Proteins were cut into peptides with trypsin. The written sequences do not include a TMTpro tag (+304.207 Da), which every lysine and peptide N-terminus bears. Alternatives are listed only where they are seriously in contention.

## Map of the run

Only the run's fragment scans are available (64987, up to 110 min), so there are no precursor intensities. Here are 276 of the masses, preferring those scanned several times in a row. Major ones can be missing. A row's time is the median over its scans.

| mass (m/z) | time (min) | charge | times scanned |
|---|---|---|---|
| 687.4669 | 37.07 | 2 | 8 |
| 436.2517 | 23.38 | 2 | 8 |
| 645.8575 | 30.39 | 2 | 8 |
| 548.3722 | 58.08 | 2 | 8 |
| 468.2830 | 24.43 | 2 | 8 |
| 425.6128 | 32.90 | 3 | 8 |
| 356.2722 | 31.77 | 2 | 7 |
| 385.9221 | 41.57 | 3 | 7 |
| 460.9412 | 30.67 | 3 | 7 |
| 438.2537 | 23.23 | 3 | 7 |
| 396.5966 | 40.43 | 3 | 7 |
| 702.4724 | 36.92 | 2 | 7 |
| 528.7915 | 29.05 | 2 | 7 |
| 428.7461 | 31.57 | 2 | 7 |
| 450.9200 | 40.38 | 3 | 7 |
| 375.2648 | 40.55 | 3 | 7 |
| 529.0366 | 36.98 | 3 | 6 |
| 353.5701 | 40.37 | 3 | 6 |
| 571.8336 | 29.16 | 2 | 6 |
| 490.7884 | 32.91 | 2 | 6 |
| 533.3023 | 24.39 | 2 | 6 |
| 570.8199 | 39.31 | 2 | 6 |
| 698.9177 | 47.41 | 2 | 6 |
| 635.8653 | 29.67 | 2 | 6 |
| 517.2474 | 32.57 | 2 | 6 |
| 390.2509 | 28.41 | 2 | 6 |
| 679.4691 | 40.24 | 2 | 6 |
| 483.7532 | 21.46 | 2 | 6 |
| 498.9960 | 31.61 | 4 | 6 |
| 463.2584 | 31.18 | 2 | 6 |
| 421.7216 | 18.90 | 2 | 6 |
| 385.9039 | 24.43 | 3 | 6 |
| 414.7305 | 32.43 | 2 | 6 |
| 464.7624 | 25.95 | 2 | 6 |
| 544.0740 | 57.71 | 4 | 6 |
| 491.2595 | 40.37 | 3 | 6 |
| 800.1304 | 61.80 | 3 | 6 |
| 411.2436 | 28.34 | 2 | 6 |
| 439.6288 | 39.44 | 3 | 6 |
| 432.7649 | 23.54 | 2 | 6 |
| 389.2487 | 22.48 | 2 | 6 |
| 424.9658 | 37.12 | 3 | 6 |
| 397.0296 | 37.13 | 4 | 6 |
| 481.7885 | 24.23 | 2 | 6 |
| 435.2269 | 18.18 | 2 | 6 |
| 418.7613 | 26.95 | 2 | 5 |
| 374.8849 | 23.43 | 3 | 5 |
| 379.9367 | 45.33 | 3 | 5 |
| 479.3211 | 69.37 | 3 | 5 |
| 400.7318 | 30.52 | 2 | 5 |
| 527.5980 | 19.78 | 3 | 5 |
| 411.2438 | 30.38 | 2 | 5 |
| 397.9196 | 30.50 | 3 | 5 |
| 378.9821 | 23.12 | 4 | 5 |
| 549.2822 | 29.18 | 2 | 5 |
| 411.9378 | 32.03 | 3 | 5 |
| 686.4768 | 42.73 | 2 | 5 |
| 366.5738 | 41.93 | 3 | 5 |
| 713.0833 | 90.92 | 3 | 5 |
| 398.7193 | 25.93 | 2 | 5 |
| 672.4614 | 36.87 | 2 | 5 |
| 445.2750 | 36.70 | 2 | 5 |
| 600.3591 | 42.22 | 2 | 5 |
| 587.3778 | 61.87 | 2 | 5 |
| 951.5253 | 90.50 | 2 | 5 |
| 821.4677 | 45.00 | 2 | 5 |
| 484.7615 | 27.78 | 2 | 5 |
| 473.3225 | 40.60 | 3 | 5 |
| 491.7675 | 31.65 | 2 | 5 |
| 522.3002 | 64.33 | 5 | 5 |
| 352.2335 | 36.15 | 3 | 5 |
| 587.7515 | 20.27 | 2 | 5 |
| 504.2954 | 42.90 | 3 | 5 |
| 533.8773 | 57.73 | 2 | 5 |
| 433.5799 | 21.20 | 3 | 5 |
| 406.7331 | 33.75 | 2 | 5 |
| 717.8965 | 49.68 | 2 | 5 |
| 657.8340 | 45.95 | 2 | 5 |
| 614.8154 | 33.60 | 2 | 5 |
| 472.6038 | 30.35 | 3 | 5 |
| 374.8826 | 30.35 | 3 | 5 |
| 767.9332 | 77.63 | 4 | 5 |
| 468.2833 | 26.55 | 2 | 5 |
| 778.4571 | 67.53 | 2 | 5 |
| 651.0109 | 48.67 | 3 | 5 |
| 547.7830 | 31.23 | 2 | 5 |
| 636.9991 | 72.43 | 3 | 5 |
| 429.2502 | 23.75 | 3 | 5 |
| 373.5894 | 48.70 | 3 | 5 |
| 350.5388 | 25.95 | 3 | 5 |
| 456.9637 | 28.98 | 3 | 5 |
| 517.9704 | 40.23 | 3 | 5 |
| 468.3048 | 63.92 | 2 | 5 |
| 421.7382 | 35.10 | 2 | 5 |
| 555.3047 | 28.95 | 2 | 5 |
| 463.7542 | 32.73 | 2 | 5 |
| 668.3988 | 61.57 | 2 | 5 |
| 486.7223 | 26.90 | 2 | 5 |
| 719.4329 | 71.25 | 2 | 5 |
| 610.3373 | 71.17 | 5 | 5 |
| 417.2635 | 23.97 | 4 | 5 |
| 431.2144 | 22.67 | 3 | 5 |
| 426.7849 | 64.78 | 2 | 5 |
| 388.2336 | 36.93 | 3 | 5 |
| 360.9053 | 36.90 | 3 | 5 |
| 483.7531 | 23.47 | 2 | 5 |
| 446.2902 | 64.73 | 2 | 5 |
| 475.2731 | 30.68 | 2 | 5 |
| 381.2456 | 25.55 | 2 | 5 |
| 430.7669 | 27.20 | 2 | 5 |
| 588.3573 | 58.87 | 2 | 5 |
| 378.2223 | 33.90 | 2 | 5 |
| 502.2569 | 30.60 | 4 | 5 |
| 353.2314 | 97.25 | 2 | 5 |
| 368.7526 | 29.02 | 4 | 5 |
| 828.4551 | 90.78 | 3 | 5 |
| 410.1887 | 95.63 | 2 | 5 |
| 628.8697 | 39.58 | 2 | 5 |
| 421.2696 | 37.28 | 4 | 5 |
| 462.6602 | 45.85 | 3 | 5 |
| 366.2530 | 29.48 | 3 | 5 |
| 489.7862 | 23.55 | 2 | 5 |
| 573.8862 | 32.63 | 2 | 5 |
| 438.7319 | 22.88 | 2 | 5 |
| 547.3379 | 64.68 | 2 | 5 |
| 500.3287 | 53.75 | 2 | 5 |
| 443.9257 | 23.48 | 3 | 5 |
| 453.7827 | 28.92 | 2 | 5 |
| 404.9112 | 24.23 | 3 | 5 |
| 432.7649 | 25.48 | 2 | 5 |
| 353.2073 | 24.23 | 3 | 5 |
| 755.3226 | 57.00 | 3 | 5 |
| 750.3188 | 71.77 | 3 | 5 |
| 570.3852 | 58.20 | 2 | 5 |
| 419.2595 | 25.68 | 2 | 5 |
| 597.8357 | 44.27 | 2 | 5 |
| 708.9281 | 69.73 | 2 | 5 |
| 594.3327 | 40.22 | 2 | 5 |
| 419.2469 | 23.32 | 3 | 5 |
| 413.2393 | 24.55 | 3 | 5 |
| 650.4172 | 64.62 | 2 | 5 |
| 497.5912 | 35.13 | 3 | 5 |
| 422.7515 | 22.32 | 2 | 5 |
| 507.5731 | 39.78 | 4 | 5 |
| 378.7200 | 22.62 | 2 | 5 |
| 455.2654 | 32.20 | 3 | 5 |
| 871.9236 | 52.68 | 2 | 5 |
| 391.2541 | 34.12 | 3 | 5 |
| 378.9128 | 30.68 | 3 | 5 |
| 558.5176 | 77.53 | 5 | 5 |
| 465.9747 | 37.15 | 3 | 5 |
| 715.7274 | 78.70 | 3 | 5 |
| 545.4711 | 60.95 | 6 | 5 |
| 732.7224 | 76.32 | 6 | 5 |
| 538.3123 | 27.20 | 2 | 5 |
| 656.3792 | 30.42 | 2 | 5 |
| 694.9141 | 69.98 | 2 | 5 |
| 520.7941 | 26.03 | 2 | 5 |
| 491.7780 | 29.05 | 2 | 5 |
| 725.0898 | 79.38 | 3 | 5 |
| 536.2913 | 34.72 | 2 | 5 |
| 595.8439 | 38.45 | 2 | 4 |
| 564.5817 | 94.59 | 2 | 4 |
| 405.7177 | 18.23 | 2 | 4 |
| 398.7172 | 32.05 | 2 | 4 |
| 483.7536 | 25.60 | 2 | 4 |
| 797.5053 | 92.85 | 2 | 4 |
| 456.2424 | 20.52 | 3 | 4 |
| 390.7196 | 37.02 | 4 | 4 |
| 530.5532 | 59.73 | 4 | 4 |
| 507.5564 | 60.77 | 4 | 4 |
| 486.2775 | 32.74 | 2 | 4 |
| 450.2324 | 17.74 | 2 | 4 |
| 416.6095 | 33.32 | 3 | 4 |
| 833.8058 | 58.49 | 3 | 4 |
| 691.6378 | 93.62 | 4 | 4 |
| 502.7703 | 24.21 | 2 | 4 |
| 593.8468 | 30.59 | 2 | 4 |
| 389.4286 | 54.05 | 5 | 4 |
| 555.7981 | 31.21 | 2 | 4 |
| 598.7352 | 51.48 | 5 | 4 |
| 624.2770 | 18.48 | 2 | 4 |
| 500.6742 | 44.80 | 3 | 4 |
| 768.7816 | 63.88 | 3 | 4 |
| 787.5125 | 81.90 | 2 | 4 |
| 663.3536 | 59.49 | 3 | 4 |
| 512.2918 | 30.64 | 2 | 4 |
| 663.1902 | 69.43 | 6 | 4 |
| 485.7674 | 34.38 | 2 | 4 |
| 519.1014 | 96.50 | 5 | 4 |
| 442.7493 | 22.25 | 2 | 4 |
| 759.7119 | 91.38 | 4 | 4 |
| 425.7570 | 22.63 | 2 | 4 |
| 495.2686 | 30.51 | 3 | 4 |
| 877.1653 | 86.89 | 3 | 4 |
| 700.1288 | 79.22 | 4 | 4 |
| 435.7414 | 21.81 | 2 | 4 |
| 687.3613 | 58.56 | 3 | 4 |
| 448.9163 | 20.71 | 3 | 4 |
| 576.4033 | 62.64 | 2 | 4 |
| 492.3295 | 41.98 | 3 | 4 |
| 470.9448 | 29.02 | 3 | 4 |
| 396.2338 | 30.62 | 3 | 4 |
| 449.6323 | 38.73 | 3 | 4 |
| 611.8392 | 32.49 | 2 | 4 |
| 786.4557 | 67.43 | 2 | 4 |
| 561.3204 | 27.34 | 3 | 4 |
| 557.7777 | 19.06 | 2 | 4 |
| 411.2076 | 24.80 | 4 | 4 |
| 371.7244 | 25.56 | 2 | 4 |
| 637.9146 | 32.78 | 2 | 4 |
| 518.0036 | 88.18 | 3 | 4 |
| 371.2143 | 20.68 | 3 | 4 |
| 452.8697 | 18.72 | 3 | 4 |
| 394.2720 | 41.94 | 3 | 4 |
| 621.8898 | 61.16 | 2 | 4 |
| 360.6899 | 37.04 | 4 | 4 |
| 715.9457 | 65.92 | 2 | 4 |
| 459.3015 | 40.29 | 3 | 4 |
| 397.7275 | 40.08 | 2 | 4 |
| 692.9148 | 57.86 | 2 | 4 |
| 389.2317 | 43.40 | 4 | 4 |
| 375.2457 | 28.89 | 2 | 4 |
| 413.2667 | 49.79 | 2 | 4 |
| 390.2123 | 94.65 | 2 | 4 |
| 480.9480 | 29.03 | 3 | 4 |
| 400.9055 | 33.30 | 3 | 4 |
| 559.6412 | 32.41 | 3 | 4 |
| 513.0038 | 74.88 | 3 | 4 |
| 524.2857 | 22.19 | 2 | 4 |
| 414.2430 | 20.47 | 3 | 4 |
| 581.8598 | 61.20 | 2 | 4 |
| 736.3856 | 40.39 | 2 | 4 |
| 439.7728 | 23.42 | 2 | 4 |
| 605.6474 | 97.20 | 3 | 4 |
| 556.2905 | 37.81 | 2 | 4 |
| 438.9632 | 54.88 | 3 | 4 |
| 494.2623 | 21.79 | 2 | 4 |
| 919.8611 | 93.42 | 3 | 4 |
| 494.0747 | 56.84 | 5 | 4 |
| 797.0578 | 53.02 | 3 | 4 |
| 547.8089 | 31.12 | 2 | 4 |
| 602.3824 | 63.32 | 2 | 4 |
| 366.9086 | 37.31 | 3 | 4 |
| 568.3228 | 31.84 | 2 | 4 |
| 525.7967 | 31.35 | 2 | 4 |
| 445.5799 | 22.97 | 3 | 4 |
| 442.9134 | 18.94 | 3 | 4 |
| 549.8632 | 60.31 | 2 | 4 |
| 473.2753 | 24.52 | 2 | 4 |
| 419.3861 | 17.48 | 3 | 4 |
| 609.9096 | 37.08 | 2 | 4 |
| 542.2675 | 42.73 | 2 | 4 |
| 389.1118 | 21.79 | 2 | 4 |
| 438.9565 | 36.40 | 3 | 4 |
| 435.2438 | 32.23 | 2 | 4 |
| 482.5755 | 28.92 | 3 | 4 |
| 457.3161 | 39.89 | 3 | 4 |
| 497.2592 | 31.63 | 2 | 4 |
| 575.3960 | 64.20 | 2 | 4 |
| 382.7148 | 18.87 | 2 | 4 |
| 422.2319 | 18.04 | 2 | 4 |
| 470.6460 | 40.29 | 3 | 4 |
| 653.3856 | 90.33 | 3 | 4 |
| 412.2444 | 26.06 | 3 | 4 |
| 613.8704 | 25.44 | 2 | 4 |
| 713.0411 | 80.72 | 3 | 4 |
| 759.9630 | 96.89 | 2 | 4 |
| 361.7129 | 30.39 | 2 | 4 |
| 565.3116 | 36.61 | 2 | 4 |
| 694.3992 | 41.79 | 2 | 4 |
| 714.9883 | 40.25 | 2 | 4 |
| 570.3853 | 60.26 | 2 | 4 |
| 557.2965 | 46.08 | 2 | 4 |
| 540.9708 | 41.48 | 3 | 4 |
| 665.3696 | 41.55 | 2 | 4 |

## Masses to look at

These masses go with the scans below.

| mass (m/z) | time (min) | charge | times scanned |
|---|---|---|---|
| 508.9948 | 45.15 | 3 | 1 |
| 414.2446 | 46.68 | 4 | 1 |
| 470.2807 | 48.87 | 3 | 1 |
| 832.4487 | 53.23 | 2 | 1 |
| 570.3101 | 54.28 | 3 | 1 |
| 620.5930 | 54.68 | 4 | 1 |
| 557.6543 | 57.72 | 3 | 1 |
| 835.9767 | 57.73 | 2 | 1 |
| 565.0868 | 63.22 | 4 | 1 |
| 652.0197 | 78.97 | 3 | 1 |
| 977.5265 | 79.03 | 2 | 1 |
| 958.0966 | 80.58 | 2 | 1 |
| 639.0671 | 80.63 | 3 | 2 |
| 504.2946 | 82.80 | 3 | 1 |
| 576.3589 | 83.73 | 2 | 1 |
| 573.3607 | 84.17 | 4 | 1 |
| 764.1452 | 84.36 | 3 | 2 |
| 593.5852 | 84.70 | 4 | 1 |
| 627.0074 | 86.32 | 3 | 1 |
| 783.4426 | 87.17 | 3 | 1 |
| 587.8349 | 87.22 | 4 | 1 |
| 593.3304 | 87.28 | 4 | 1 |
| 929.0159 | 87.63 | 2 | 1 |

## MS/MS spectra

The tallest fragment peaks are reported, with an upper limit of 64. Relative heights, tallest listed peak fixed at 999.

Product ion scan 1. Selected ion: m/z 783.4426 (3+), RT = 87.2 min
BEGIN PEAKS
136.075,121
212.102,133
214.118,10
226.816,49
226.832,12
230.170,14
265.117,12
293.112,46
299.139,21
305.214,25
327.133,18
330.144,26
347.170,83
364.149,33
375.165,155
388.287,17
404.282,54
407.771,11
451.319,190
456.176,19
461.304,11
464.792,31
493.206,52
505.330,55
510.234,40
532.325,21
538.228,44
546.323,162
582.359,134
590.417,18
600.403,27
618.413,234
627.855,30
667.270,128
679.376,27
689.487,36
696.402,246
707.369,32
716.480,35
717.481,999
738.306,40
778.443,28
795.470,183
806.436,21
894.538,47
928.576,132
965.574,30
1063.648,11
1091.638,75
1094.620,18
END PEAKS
Top candidate: VTLVPNYYEAVVNMK
Reliability: 99%
Next best: n/a
Annotation: {"451.319": "y1", "582.359": "y2", "696.402": "y3", "795.470": "y4", "894.538": "y5", "965.574": "y6", "1094.620": "y7", "404.282": "b1", "505.330": "b2", "618.413": "b3", "717.481": "b4", "928.576": "b6", "1091.638": "b7", "679.376": "y3-17", "778.443": "y4-17", "600.403": "b3-18", "590.417": "a3", "689.487": "a4", "1063.648": "a7", "212.102": "PN internal", "214.118": "VN internal", "265.117": "YE-28 internal", "293.112": "YE internal", "299.139": "YY-28 internal", "327.133": "YY internal", "364.149": "YEA internal", "375.165": "PNY internal", "456.176": "YYE internal", "538.228": "PNYY internal", "667.270": "PNYYE internal", "738.306": "PNYYEA internal", "136.075": "imm. Y", "305.214": "cleaved tag"}

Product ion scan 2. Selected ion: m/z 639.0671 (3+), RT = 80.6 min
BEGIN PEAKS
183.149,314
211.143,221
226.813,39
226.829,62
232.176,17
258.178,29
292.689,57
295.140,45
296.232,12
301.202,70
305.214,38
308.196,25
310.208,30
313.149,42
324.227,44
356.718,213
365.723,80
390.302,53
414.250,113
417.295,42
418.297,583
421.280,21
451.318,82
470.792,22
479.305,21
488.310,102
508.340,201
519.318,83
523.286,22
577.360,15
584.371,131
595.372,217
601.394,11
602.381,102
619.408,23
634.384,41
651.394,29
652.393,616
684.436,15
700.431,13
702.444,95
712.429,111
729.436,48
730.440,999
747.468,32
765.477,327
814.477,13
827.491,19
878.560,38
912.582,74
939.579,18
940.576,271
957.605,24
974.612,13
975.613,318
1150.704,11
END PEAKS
Top candidate: LPSQPLPIIGSGK
Reliability: 99%
Next best: n/a
Annotation: {"451.318": "y1", "508.340": "y2", "595.372": "y3", "652.393": "y4", "765.477": "y5", "878.560": "y6", "975.613": "y7", "488.310": "y7^2+", "418.297": "b1", "602.381": "b3", "730.440": "b4", "827.491": "b5", "940.576": "b6", "1150.704": "b8", "577.360": "y3-18", "634.384": "y4-18", "747.468": "y5-18", "957.605": "y7-18", "479.305": "y7-18^2+", "584.371": "b3-18", "712.429": "b4-18", "390.302": "a1", "702.444": "a4", "912.582": "a6", "183.149": "PL-28 internal", "211.143": "PL internal", "295.140": "PSQ-18 internal", "308.196": "PLP internal", "313.149": "PSQ internal", "324.227": "LPI internal", "421.280": "PLPI internal", "523.286": "PSQPL internal", "305.214": "cleaved tag"}

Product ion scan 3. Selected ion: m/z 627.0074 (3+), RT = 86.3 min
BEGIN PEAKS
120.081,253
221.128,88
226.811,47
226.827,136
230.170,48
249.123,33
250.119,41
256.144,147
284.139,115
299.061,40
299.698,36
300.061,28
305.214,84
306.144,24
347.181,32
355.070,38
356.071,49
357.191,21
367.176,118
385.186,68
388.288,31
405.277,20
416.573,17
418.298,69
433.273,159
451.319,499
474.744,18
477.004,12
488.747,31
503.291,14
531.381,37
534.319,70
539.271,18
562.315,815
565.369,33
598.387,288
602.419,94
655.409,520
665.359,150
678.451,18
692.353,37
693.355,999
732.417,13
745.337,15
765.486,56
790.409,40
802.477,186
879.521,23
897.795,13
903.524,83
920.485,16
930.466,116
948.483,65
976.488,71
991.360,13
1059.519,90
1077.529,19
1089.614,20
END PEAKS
Top candidate: QEMPWTFGFK
Reliability: 99%
Next best: n/a
Annotation: {"451.319": "y1", "598.387": "y2", "299.698": "y2^2+", "655.409": "y3", "802.477": "y4", "903.524": "y5", "1089.614": "y6", "433.273": "b1", "562.315": "b2", "693.355": "b3", "790.409": "b4", "976.488": "b5", "1077.529": "b6", "1059.519": "b6-18", "405.277": "a1", "534.319": "a2", "665.359": "a3", "221.128": "TF-28 internal", "249.123": "TF internal", "256.144": "PW-28 internal", "284.139": "PW internal", "306.144": "TFG internal", "367.176": "PWT-18 internal", "385.186": "PWT internal", "120.081": "imm. F", "305.214": "cleaved tag"}

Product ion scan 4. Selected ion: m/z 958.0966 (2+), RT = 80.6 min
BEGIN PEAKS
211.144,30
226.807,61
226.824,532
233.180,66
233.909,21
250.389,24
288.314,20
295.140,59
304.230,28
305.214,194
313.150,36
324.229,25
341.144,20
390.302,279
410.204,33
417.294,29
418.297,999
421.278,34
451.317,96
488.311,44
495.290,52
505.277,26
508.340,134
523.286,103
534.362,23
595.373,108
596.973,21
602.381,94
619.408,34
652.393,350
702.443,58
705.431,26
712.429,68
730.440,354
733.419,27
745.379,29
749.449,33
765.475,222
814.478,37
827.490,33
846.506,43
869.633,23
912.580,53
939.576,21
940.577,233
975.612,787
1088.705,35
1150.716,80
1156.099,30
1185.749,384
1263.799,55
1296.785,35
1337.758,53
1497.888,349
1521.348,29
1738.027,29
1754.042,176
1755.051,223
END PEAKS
Same neutral mass as scan 2, at another charge and at about the same time. The peaks in common include scan 2's b8, y1, y2, y3, y4, y5, y7 and y7^2+.
Top candidate: LPSQPLPIIGSGK
Reliability: 99%
Next best: n/a
Annotation: {"451.317": "y1", "508.340": "y2", "595.373": "y3", "652.393": "y4", "765.475": "y5", "975.612": "y7", "488.311": "y7^2+", "1088.705": "y8", "1185.749": "y9", "1497.888": "y12", "749.449": "y12^2+", "418.297": "b1", "602.381": "b3", "730.440": "b4", "827.490": "b5", "940.577": "b6", "1150.716": "b8", "1263.799": "b9", "1296.785": "y10-17", "712.429": "b4-18", "390.302": "a1", "702.443": "a4", "912.580": "a6", "211.144": "PL internal", "295.140": "PSQ-18 internal", "313.150": "PSQ internal", "324.229": "LPI internal", "410.204": "PSQP internal", "421.278": "PLPI internal", "523.286": "PSQPL internal", "534.362": "PLPII internal", "305.214": "cleaved tag"}

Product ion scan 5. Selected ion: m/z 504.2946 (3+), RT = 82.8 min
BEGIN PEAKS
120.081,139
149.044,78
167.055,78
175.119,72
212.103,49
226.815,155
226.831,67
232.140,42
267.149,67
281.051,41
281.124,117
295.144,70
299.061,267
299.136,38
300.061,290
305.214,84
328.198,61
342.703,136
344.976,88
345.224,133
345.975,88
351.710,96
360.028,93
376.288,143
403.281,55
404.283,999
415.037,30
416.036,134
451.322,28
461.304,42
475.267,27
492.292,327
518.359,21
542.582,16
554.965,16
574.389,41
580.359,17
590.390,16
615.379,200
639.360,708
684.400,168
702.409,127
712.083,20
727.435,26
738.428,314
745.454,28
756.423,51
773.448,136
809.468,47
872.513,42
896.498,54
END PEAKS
Top candidate: VPNSAVFFLGR
Reliability: 99%
Next best: n/a
Annotation: {"175.119": "y1", "232.140": "y2", "345.224": "y3", "492.292": "y4", "639.360": "y5", "738.428": "y6", "809.468": "y7", "896.498": "y8", "404.283": "b1", "615.379": "b3", "702.409": "b4", "773.448": "b5", "872.513": "b6", "328.198": "y3-17", "475.267": "y4-17", "684.400": "b4-18", "756.423": "b5-17", "376.288": "a1", "745.454": "a5", "212.103": "PN internal", "267.149": "FF-28 internal", "281.124": "PNS-18 internal", "295.144": "FF internal", "299.136": "PNS internal", "120.081": "imm. F", "305.214": "cleaved tag"}

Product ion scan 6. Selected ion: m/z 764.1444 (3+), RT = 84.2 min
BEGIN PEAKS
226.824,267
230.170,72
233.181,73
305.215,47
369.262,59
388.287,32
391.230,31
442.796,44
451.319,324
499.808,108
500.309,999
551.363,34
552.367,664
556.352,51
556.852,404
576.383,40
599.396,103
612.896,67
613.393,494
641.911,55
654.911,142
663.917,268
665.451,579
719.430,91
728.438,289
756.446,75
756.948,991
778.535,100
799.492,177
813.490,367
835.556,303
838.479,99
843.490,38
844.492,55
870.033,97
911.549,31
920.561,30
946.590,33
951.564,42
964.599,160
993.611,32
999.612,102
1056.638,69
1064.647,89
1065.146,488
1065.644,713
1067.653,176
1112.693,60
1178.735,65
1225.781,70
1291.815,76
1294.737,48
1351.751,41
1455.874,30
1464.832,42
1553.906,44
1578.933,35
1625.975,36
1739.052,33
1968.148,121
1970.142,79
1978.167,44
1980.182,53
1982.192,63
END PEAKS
Top candidate: KFDILTEGIITK
Reliability: 99%
Next best: n/a
Annotation: {"451.319": "y1", "552.367": "y2", "665.451": "y3", "778.535": "y4", "835.556": "y5", "964.599": "y6", "1065.644": "y7", "1178.735": "y8", "1291.815": "y9", "1553.906": "y11", "369.262": "b1^2+", "442.796": "b2^2+", "999.612": "b3", "500.309": "b3^2+", "1112.693": "b4", "556.852": "b4^2+", "1225.781": "b5", "613.393": "b5^2+", "663.917": "b6^2+", "1455.874": "b7", "728.438": "b7^2+", "756.948": "b8^2+", "1625.975": "b9", "813.490": "b9^2+", "1739.052": "b10", "870.033": "b10^2+", "920.561": "b11^2+", "946.590": "y6-18", "654.911": "b6-18^2+", "719.430": "b7-18^2+", "911.549": "b11-18^2+", "305.215": "cleaved tag"}

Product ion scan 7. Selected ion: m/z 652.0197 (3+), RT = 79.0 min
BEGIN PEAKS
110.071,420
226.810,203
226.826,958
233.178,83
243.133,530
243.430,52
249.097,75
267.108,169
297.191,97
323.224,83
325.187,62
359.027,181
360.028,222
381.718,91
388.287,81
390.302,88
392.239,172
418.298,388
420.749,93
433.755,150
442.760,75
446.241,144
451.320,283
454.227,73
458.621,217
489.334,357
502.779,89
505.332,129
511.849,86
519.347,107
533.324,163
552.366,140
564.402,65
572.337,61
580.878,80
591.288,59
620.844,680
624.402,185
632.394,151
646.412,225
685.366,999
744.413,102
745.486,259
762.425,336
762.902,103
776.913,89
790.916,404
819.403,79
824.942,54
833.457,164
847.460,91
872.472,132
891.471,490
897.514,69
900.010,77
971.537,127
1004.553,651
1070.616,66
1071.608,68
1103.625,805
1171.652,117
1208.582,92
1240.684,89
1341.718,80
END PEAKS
Top candidate: ITQDELVHEPGGLEL
Reliability: 99%
Next best: n/a
Annotation: {"418.298": "b1", "519.347": "b2", "762.425": "b4", "891.471": "b5", "1004.553": "b6", "1103.625": "b7", "1240.684": "b8", "620.844": "b8^2+", "685.366": "b9^2+", "790.916": "b12^2+", "847.460": "b13^2+", "243.133": "y2-18", "744.413": "b4-18", "390.302": "a1", "249.097": "HE-18 internal", "267.108": "HE internal", "325.187": "PGGL internal", "454.227": "PGGLE internal", "110.071": "imm. H"}

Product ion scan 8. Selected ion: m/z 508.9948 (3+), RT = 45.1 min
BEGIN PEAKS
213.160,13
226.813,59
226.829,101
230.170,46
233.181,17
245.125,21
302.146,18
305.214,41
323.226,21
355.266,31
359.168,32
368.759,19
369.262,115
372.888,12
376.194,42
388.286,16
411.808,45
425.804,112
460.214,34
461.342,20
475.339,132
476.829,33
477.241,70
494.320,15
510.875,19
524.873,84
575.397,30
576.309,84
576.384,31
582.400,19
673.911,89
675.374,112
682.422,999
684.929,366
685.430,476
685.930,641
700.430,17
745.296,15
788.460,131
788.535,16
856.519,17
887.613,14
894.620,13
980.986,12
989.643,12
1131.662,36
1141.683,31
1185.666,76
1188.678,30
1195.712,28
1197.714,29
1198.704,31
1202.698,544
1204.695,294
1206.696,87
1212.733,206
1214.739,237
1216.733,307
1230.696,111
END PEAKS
Top candidate: KIVVTGGSR
Reliability: 99%
Next best: n/a
Annotation: {"376.194": "y4", "477.241": "y5", "576.309": "y6", "675.374": "y7", "788.460": "y8", "369.262": "b1^2+", "425.804": "b2^2+", "475.339": "b3^2+", "524.873": "b4^2+", "575.397": "b5^2+", "245.125": "y2-17", "302.146": "y3-17", "359.168": "y4-17", "460.214": "y5-17", "305.214": "cleaved tag"}

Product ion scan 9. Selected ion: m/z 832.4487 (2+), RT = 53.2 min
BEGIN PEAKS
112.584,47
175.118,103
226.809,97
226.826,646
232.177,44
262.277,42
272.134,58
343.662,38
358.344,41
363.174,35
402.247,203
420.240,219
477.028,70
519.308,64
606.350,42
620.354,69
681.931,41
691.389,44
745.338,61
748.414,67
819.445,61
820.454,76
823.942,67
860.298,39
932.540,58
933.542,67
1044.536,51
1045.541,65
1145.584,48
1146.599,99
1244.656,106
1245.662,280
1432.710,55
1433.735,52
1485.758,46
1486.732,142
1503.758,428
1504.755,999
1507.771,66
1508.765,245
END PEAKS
Top candidate: DVTAGAIQSDINR
Reliability: 99%
Next best: n/a
Annotation: {"175.118": "y1", "402.247": "y3", "1044.536": "y10", "1145.584": "y11", "1244.656": "y12", "420.240": "b1", "519.308": "b2", "620.354": "b3", "691.389": "b4", "748.414": "b5", "819.445": "b6", "932.540": "b7", "272.134": "y2-17", "823.942": "prec-17^2+", "933.542": "b7 13C", "1045.541": "y10 13C"}

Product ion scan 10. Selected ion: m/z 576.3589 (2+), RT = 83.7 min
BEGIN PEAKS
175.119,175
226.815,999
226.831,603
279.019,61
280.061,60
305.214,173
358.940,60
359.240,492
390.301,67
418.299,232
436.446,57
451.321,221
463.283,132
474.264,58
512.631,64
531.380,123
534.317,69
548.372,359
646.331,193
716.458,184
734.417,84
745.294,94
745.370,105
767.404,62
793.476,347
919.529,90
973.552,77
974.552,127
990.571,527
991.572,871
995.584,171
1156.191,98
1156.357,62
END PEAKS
Top candidate: IIFDLAR
Reliability: 65%
Next best: n/a
Annotation: {"175.119": "y1", "359.240": "y3", "474.264": "y4", "734.417": "y6", "418.299": "b1", "531.380": "b2", "793.476": "b4", "390.301": "a1", "305.214": "cleaved tag"}

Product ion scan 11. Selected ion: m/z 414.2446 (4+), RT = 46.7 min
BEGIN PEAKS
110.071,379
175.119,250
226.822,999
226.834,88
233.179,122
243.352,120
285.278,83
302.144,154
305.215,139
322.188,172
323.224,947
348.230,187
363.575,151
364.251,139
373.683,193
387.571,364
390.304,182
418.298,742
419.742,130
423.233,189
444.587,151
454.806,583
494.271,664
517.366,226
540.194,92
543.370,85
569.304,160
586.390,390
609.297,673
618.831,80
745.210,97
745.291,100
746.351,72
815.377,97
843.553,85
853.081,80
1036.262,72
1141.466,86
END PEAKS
Top candidate: no confident match

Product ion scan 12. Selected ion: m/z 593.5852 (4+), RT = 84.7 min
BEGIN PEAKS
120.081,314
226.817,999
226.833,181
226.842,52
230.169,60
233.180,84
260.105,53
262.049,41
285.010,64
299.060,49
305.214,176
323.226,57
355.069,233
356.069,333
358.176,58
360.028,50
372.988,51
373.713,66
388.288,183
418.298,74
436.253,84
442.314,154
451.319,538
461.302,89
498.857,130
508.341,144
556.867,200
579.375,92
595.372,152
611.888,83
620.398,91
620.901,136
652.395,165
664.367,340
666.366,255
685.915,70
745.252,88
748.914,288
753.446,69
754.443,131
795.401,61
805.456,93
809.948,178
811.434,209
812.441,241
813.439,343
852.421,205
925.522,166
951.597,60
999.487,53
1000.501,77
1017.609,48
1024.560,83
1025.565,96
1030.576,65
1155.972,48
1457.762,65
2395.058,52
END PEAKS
Top candidate: MLDMGFMQDIKK selected as M+2
Reliability: 99%
Next best: n/a
Annotation: {"451.319": "y1", "442.314": "y2^2+", "498.857": "y3^2+", "620.398": "y5^2+", "685.915": "y6^2+", "436.253": "b1", "664.367": "b3", "795.401": "b4", "852.421": "b5", "999.487": "b6", "611.888": "y5-17^2+", "120.081": "imm. F", "305.214": "cleaved tag", "620.901": "y5^2+ 13C"}

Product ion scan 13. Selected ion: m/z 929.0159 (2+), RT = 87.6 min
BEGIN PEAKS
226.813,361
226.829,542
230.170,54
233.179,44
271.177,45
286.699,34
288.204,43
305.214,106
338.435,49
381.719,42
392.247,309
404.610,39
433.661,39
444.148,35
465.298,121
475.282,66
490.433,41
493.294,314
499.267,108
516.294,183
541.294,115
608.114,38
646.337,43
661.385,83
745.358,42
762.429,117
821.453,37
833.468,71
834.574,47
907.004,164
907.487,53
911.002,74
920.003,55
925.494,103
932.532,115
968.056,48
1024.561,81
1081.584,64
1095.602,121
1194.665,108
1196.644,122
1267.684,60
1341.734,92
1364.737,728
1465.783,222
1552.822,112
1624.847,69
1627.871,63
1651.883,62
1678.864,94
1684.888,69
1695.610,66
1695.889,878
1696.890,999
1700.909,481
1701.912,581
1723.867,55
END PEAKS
Top candidate: STPATYVGLFPMIR
Reliability: 99%
Next best: n/a
Annotation: {"288.204": "y2", "516.294": "y4", "833.468": "y7", "932.532": "y8", "1095.602": "y9", "1196.644": "y10", "1267.684": "y11", "1364.737": "y12", "1465.783": "y13", "392.247": "b1", "493.294": "b2", "661.385": "b4", "762.429": "b5", "925.494": "b6", "1024.561": "b7", "1081.584": "b8", "1194.665": "b9", "1341.734": "b10", "271.177": "y2-17", "499.267": "y4-17", "646.337": "y5-17", "475.282": "b2-18", "907.487": "b6-18", "465.298": "a2", "920.003": "prec-18^2+", "305.214": "cleaved tag"}

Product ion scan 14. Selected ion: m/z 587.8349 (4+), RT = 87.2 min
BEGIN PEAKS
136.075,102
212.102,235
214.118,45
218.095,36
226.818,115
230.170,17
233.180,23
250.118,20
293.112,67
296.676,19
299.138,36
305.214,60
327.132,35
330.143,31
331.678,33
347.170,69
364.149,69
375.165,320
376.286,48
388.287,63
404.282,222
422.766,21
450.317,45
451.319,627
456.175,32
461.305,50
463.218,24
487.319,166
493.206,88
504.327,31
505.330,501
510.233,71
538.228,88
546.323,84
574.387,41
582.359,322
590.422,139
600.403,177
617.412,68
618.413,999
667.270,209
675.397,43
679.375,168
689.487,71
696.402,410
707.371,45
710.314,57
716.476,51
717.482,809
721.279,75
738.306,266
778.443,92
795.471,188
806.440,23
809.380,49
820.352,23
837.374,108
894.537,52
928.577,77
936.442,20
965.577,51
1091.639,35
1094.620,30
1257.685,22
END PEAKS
Same neutral mass as scan 1, in a different charge state and at about the same time. The peaks in common include scan 1's b7, y1, y2, y3, y4, y5, y6 and y7.
Top candidate: VTLVPNYYEAVVNMK
Reliability: 99%
Next best: n/a
Annotation: {"451.319": "y1", "582.359": "y2", "696.402": "y3", "795.471": "y4", "894.537": "y5", "965.577": "y6", "1094.620": "y7", "1257.685": "y8", "404.282": "b1", "505.330": "b2", "618.413": "b3", "717.482": "b4", "928.577": "b6", "1091.639": "b7", "679.375": "y3-17", "778.443": "y4-17", "487.319": "b2-18", "600.403": "b3-18", "376.286": "a1", "590.422": "a3", "689.487": "a4", "212.102": "PN internal", "214.118": "VN internal", "293.112": "YE internal", "299.138": "YY-28 internal", "327.132": "YY internal", "364.149": "YEA internal", "375.165": "PNY internal", "456.175": "YYE internal", "463.218": "YEAV internal", "538.228": "PNYY internal", "667.270": "PNYYE internal", "738.306": "PNYYEA internal", "136.075": "imm. Y", "305.214": "cleaved tag"}

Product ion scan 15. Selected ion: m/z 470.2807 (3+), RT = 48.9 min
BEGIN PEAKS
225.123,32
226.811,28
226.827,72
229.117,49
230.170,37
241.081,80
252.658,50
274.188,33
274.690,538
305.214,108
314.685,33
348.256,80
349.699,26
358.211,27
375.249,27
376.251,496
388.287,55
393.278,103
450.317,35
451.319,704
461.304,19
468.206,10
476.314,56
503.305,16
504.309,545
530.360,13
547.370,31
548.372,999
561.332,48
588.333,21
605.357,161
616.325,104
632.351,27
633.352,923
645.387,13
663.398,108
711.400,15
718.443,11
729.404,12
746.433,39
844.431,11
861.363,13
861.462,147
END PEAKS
Top candidate: AQELDPK
Reliability: 99%
Next best: n/a
Annotation: {"451.319": "y1", "548.372": "y2", "274.690": "y2^2+", "663.398": "y3", "376.251": "b1", "504.309": "b2", "633.352": "b3", "746.433": "b4", "861.462": "b5", "530.360": "y2-18", "645.387": "y3-18", "616.325": "b3-17", "729.404": "b4-17", "844.431": "b5-17", "348.256": "a1", "476.314": "a2", "605.357": "a3", "718.443": "a4", "229.117": "LD internal", "305.214": "cleaved tag"}

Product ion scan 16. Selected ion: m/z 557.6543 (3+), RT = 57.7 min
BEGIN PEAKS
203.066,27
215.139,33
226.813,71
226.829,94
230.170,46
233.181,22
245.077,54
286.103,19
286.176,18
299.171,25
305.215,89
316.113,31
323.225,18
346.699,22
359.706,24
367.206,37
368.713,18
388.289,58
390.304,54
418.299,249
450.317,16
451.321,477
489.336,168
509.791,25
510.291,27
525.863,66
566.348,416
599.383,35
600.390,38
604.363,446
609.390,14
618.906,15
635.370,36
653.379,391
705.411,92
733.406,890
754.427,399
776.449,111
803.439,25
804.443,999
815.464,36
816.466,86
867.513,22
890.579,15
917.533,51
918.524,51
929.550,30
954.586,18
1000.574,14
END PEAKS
Top candidate: IADEAITSDK
Reliability: 99%
Next best: n/a
Annotation: {"451.321": "y1", "566.348": "y2", "653.379": "y3", "754.427": "y4", "867.513": "y5", "418.299": "b1", "489.336": "b2", "604.363": "b3", "733.406": "b4", "804.443": "b5", "917.533": "b6", "635.370": "y3-18", "368.713": "y4-18^2+", "1000.574": "b7-18", "390.304": "a1", "705.411": "a4", "776.449": "a5", "203.066": "SD internal", "215.139": "IT internal", "245.077": "DE internal", "286.176": "AIT internal", "316.113": "ADE internal", "305.215": "cleaved tag"}

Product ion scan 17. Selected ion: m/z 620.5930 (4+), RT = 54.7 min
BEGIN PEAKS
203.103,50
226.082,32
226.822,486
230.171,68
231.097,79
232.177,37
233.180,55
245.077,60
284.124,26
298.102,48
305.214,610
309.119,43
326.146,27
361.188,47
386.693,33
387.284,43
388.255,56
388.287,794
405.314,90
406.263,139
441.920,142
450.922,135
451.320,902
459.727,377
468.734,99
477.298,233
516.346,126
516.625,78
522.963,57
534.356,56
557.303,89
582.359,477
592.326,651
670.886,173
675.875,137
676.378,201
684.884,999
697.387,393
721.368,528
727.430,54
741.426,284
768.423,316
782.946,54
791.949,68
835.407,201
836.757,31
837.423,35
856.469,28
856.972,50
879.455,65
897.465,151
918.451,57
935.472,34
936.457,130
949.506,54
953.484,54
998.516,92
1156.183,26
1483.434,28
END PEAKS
Top candidate: TADENTKLTEADMK
Reliability: 99%
Next best: n/a
Annotation: {"451.320": "y1", "582.359": "y2", "697.387": "y3", "768.423": "y4", "897.465": "y5", "998.516": "y6", "406.263": "b1", "477.298": "b2", "592.326": "b3", "721.368": "b4", "835.407": "b5", "936.457": "b6", "684.884": "b7^2+", "741.426": "b8^2+", "791.949": "b9^2+", "856.469": "b10^2+", "949.506": "b12^2+", "879.455": "y5-18", "918.451": "b6-18", "675.875": "b7-18^2+", "782.946": "b9-18^2+", "203.103": "TE-28 internal", "231.097": "TE internal", "245.077": "DE internal", "516.346": "TK-18 internal", "534.356": "TK internal", "305.214": "cleaved tag", "676.378": "b7-18^2+ 13C", "856.972": "b10^2+ 13C"}

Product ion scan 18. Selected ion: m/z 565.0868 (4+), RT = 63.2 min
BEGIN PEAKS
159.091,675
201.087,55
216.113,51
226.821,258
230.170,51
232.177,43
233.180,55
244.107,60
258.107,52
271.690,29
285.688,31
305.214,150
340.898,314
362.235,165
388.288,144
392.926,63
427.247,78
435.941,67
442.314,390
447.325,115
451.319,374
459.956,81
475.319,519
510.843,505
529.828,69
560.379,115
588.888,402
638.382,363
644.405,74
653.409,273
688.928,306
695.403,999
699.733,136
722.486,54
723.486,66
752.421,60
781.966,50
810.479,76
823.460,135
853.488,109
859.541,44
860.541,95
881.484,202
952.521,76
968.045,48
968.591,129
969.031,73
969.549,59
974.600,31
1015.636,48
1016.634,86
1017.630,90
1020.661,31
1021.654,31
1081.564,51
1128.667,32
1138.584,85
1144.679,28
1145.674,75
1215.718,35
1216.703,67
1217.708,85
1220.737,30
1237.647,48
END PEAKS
Top candidate: GLYGWAEGVHKK
Reliability: 99%
Next best: n/a
Annotation: {"451.319": "y1", "442.314": "y2^2+", "510.843": "y3^2+", "340.898": "y3^3+", "560.379": "y4^2+", "588.888": "y5^2+", "392.926": "y5^3+", "653.409": "y6^2+", "435.941": "y6^3+", "688.928": "y7^2+", "781.966": "y8^2+", "810.479": "y9^2+", "362.235": "b1", "475.319": "b2", "638.382": "b3", "695.403": "b4", "881.484": "b5", "952.521": "b6", "1081.564": "b7", "1138.584": "b8", "1237.647": "b9", "644.405": "y6-18^2+", "447.325": "a2", "853.488": "a5", "201.087": "AE internal", "216.113": "GW-28 internal", "244.107": "GW internal", "258.107": "AEG internal", "159.091": "imm. W", "305.214": "cleaved tag"}

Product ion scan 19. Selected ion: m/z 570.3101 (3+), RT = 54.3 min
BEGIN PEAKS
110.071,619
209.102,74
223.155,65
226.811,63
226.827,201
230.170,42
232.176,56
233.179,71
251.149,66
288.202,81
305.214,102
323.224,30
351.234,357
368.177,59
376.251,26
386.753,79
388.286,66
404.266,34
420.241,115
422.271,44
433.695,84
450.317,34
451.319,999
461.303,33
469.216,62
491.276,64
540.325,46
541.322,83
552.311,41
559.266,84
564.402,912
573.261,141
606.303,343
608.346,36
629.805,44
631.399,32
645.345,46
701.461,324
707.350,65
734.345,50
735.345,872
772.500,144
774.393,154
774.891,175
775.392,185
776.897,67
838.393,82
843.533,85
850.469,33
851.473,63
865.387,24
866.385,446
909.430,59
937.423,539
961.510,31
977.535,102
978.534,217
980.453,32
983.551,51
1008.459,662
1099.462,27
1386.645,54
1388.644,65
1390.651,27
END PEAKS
Top candidate: N[Deamidated]ADEMAAHLK
Reliability: 99%
Next best: n/a
Annotation: {"451.319": "y1", "564.402": "y2", "701.461": "y3", "351.234": "y3^2+", "772.500": "y4", "386.753": "y4^2+", "843.533": "y5", "422.271": "y5^2+", "552.311": "y7^2+", "645.345": "y9^2+", "420.241": "b1", "491.276": "b2", "606.303": "b3", "735.345": "b4", "866.385": "b5", "937.423": "b6", "1008.459": "b7", "573.261": "b8^2+", "629.805": "b9^2+", "707.350": "a4", "838.393": "a5", "909.430": "a6", "209.102": "AH internal", "223.155": "HL-28 internal", "251.149": "HL internal", "110.071": "imm. H", "305.214": "cleaved tag"}

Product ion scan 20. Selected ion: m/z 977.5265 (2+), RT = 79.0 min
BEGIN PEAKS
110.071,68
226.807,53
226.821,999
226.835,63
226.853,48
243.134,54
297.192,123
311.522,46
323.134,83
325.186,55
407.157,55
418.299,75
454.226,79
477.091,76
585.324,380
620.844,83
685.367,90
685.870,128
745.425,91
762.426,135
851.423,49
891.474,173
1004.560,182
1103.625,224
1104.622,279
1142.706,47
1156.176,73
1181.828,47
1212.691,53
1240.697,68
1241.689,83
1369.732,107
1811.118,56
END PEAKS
Same neutral mass as scan 7, at another charge and at about the same time. Recurring here: that scan's b1, b4, b5, b6, b7, b8, b8^2+ and b9^2+.
Top candidate: ITQDELVHEPGGLEL
Reliability: 99%
Next best: n/a
Annotation: {"585.324": "y6", "851.423": "y8", "418.299": "b1", "762.426": "b4", "891.474": "b5", "1004.560": "b6", "1103.625": "b7", "1240.697": "b8", "620.844": "b8^2+", "1369.732": "b9", "685.367": "b9^2+", "243.134": "y2-18", "1212.691": "a8", "325.186": "PGGL internal", "454.226": "PGGLE internal", "110.071": "imm. H", "685.870": "b9^2+ 13C", "1104.622": "b7 13C"}

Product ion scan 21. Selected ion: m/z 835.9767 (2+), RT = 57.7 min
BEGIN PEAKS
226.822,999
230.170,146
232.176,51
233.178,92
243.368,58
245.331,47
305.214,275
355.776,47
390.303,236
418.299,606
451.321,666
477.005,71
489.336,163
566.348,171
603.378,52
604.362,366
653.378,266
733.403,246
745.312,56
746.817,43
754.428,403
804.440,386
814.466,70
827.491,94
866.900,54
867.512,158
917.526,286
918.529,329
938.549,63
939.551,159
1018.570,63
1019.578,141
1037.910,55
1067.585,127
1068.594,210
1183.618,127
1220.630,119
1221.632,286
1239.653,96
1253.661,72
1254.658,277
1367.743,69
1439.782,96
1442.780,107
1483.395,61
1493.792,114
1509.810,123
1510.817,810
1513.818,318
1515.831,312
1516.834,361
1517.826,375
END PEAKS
The same neutral mass as scan 16, at another charge and at about the same time. Recurring here: scan 16's b4, b5, b6, y1, y2, y3, y4 and y5.
Top candidate: IADEAITSDK
Reliability: 99%
Next best: n/a
Annotation: {"451.321": "y1", "566.348": "y2", "653.378": "y3", "754.428": "y4", "867.512": "y5", "938.549": "y6", "1067.585": "y7", "1253.661": "y9", "418.299": "b1", "489.336": "b2", "604.362": "b3", "733.403": "b4", "804.440": "b5", "917.526": "b6", "1018.570": "b7", "1220.630": "b9", "390.303": "a1", "305.214": "cleaved tag", "918.529": "b6 13C"}

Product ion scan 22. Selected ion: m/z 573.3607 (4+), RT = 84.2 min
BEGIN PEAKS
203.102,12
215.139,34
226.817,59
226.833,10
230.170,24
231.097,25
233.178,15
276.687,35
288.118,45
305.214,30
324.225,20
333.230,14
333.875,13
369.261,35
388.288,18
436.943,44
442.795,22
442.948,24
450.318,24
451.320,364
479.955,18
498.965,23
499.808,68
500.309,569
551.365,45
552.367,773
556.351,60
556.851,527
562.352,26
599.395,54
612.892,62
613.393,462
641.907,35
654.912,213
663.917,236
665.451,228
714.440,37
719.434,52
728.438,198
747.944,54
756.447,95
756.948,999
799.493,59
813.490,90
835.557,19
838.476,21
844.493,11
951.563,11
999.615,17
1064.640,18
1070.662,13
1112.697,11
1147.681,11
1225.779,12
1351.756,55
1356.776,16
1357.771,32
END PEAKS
Same neutral mass as scan 6, at another charge and at about the same time. The peaks in common include scan 6's b6^2+, b7^2+, b8^2+, b9^2+, y1, y2, y3 and y5.
Top candidate: KFDILTEGIITK
Reliability: 99%
Next best: n/a
Annotation: {"451.320": "y1", "552.367": "y2", "276.687": "y2^2+", "665.451": "y3", "333.230": "y3^2+", "835.557": "y5", "369.261": "b1^2+", "442.795": "b2^2+", "999.615": "b3", "500.309": "b3^2+", "1112.697": "b4", "556.851": "b4^2+", "1225.779": "b5", "613.393": "b5^2+", "663.917": "b6^2+", "728.438": "b7^2+", "756.948": "b8^2+", "813.490": "b9^2+", "324.225": "y3-18^2+", "654.912": "b6-18^2+", "719.434": "b7-18^2+", "747.944": "b8-18^2+", "203.102": "TE-28 internal", "215.139": "LT internal", "231.097": "TE internal", "288.118": "TEG internal", "305.214": "cleaved tag"}

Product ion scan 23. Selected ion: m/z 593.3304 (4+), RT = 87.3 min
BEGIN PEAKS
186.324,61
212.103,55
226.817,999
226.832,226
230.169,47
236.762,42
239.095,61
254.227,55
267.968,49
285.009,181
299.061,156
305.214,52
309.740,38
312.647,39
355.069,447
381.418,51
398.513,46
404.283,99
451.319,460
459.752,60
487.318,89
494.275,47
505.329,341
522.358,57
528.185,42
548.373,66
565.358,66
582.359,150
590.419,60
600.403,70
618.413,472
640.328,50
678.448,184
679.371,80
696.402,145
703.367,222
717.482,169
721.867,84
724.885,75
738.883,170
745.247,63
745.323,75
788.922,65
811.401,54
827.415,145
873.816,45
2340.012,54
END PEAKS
Compared with scan 14, this peptide measures about 21.98 Da heavier. Recurring here: that scan's b1, b2, b3, b4, y1, y2 and y3.
Top candidate: VTLVPNYYEAVVNMK + a sodium ion in place of a proton (+21.982 Da) (site open)
Reliability: 90%
Next best: n/a
Annotation: {"451.319": "y1", "582.359": "y2", "696.402": "y3", "721.867": "y9^2+", "827.415": "y11^2+", "404.283": "b1", "505.329": "b2", "618.413": "b3", "717.482": "b4", "679.371": "y3-17", "487.318": "b2-18", "600.403": "b3-18", "590.419": "a3", "305.214": "cleaved tag"}

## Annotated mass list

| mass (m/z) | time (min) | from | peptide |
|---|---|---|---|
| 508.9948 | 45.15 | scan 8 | KIVVTGGSR |
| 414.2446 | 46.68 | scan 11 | no label |
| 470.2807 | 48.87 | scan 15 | AQELDPK |
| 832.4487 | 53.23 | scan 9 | DVTAGAIQSDINR |
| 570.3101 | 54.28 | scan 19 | N[Deamidated]ADEMAAHLK |
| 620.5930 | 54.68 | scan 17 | TADENTKLTEADMK |
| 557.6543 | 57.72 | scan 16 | IADEAITSDK |
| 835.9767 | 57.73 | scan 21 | IADEAITSDK |
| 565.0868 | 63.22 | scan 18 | GLYGWAEGVHKK |
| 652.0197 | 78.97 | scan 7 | ITQDELVHEPGGLEL |
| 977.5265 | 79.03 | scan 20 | ITQDELVHEPGGLEL |
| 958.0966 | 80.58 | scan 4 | LPSQPLPIIGSGK |
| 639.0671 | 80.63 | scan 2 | LPSQPLPIIGSGK |
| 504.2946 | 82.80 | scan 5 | VPNSAVFFLGR |
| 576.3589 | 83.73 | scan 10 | IIFDLAR (uncertain) |
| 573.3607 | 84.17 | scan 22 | KFDILTEGIITK |
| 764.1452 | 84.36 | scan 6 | KFDILTEGIITK |
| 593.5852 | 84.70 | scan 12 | MLDMGFMQDIKK selected as M+2 |
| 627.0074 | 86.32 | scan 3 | QEMPWTFGFK |
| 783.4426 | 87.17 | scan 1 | VTLVPNYYEAVVNMK |
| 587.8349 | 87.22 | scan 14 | VTLVPNYYEAVVNMK |
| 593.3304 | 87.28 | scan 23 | VTLVPNYYEAVVNMK, carrying a sodium ion in place of a proton (+21.982 Da) at an undetermined site |
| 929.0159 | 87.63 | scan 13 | STPATYVGLFPMIR |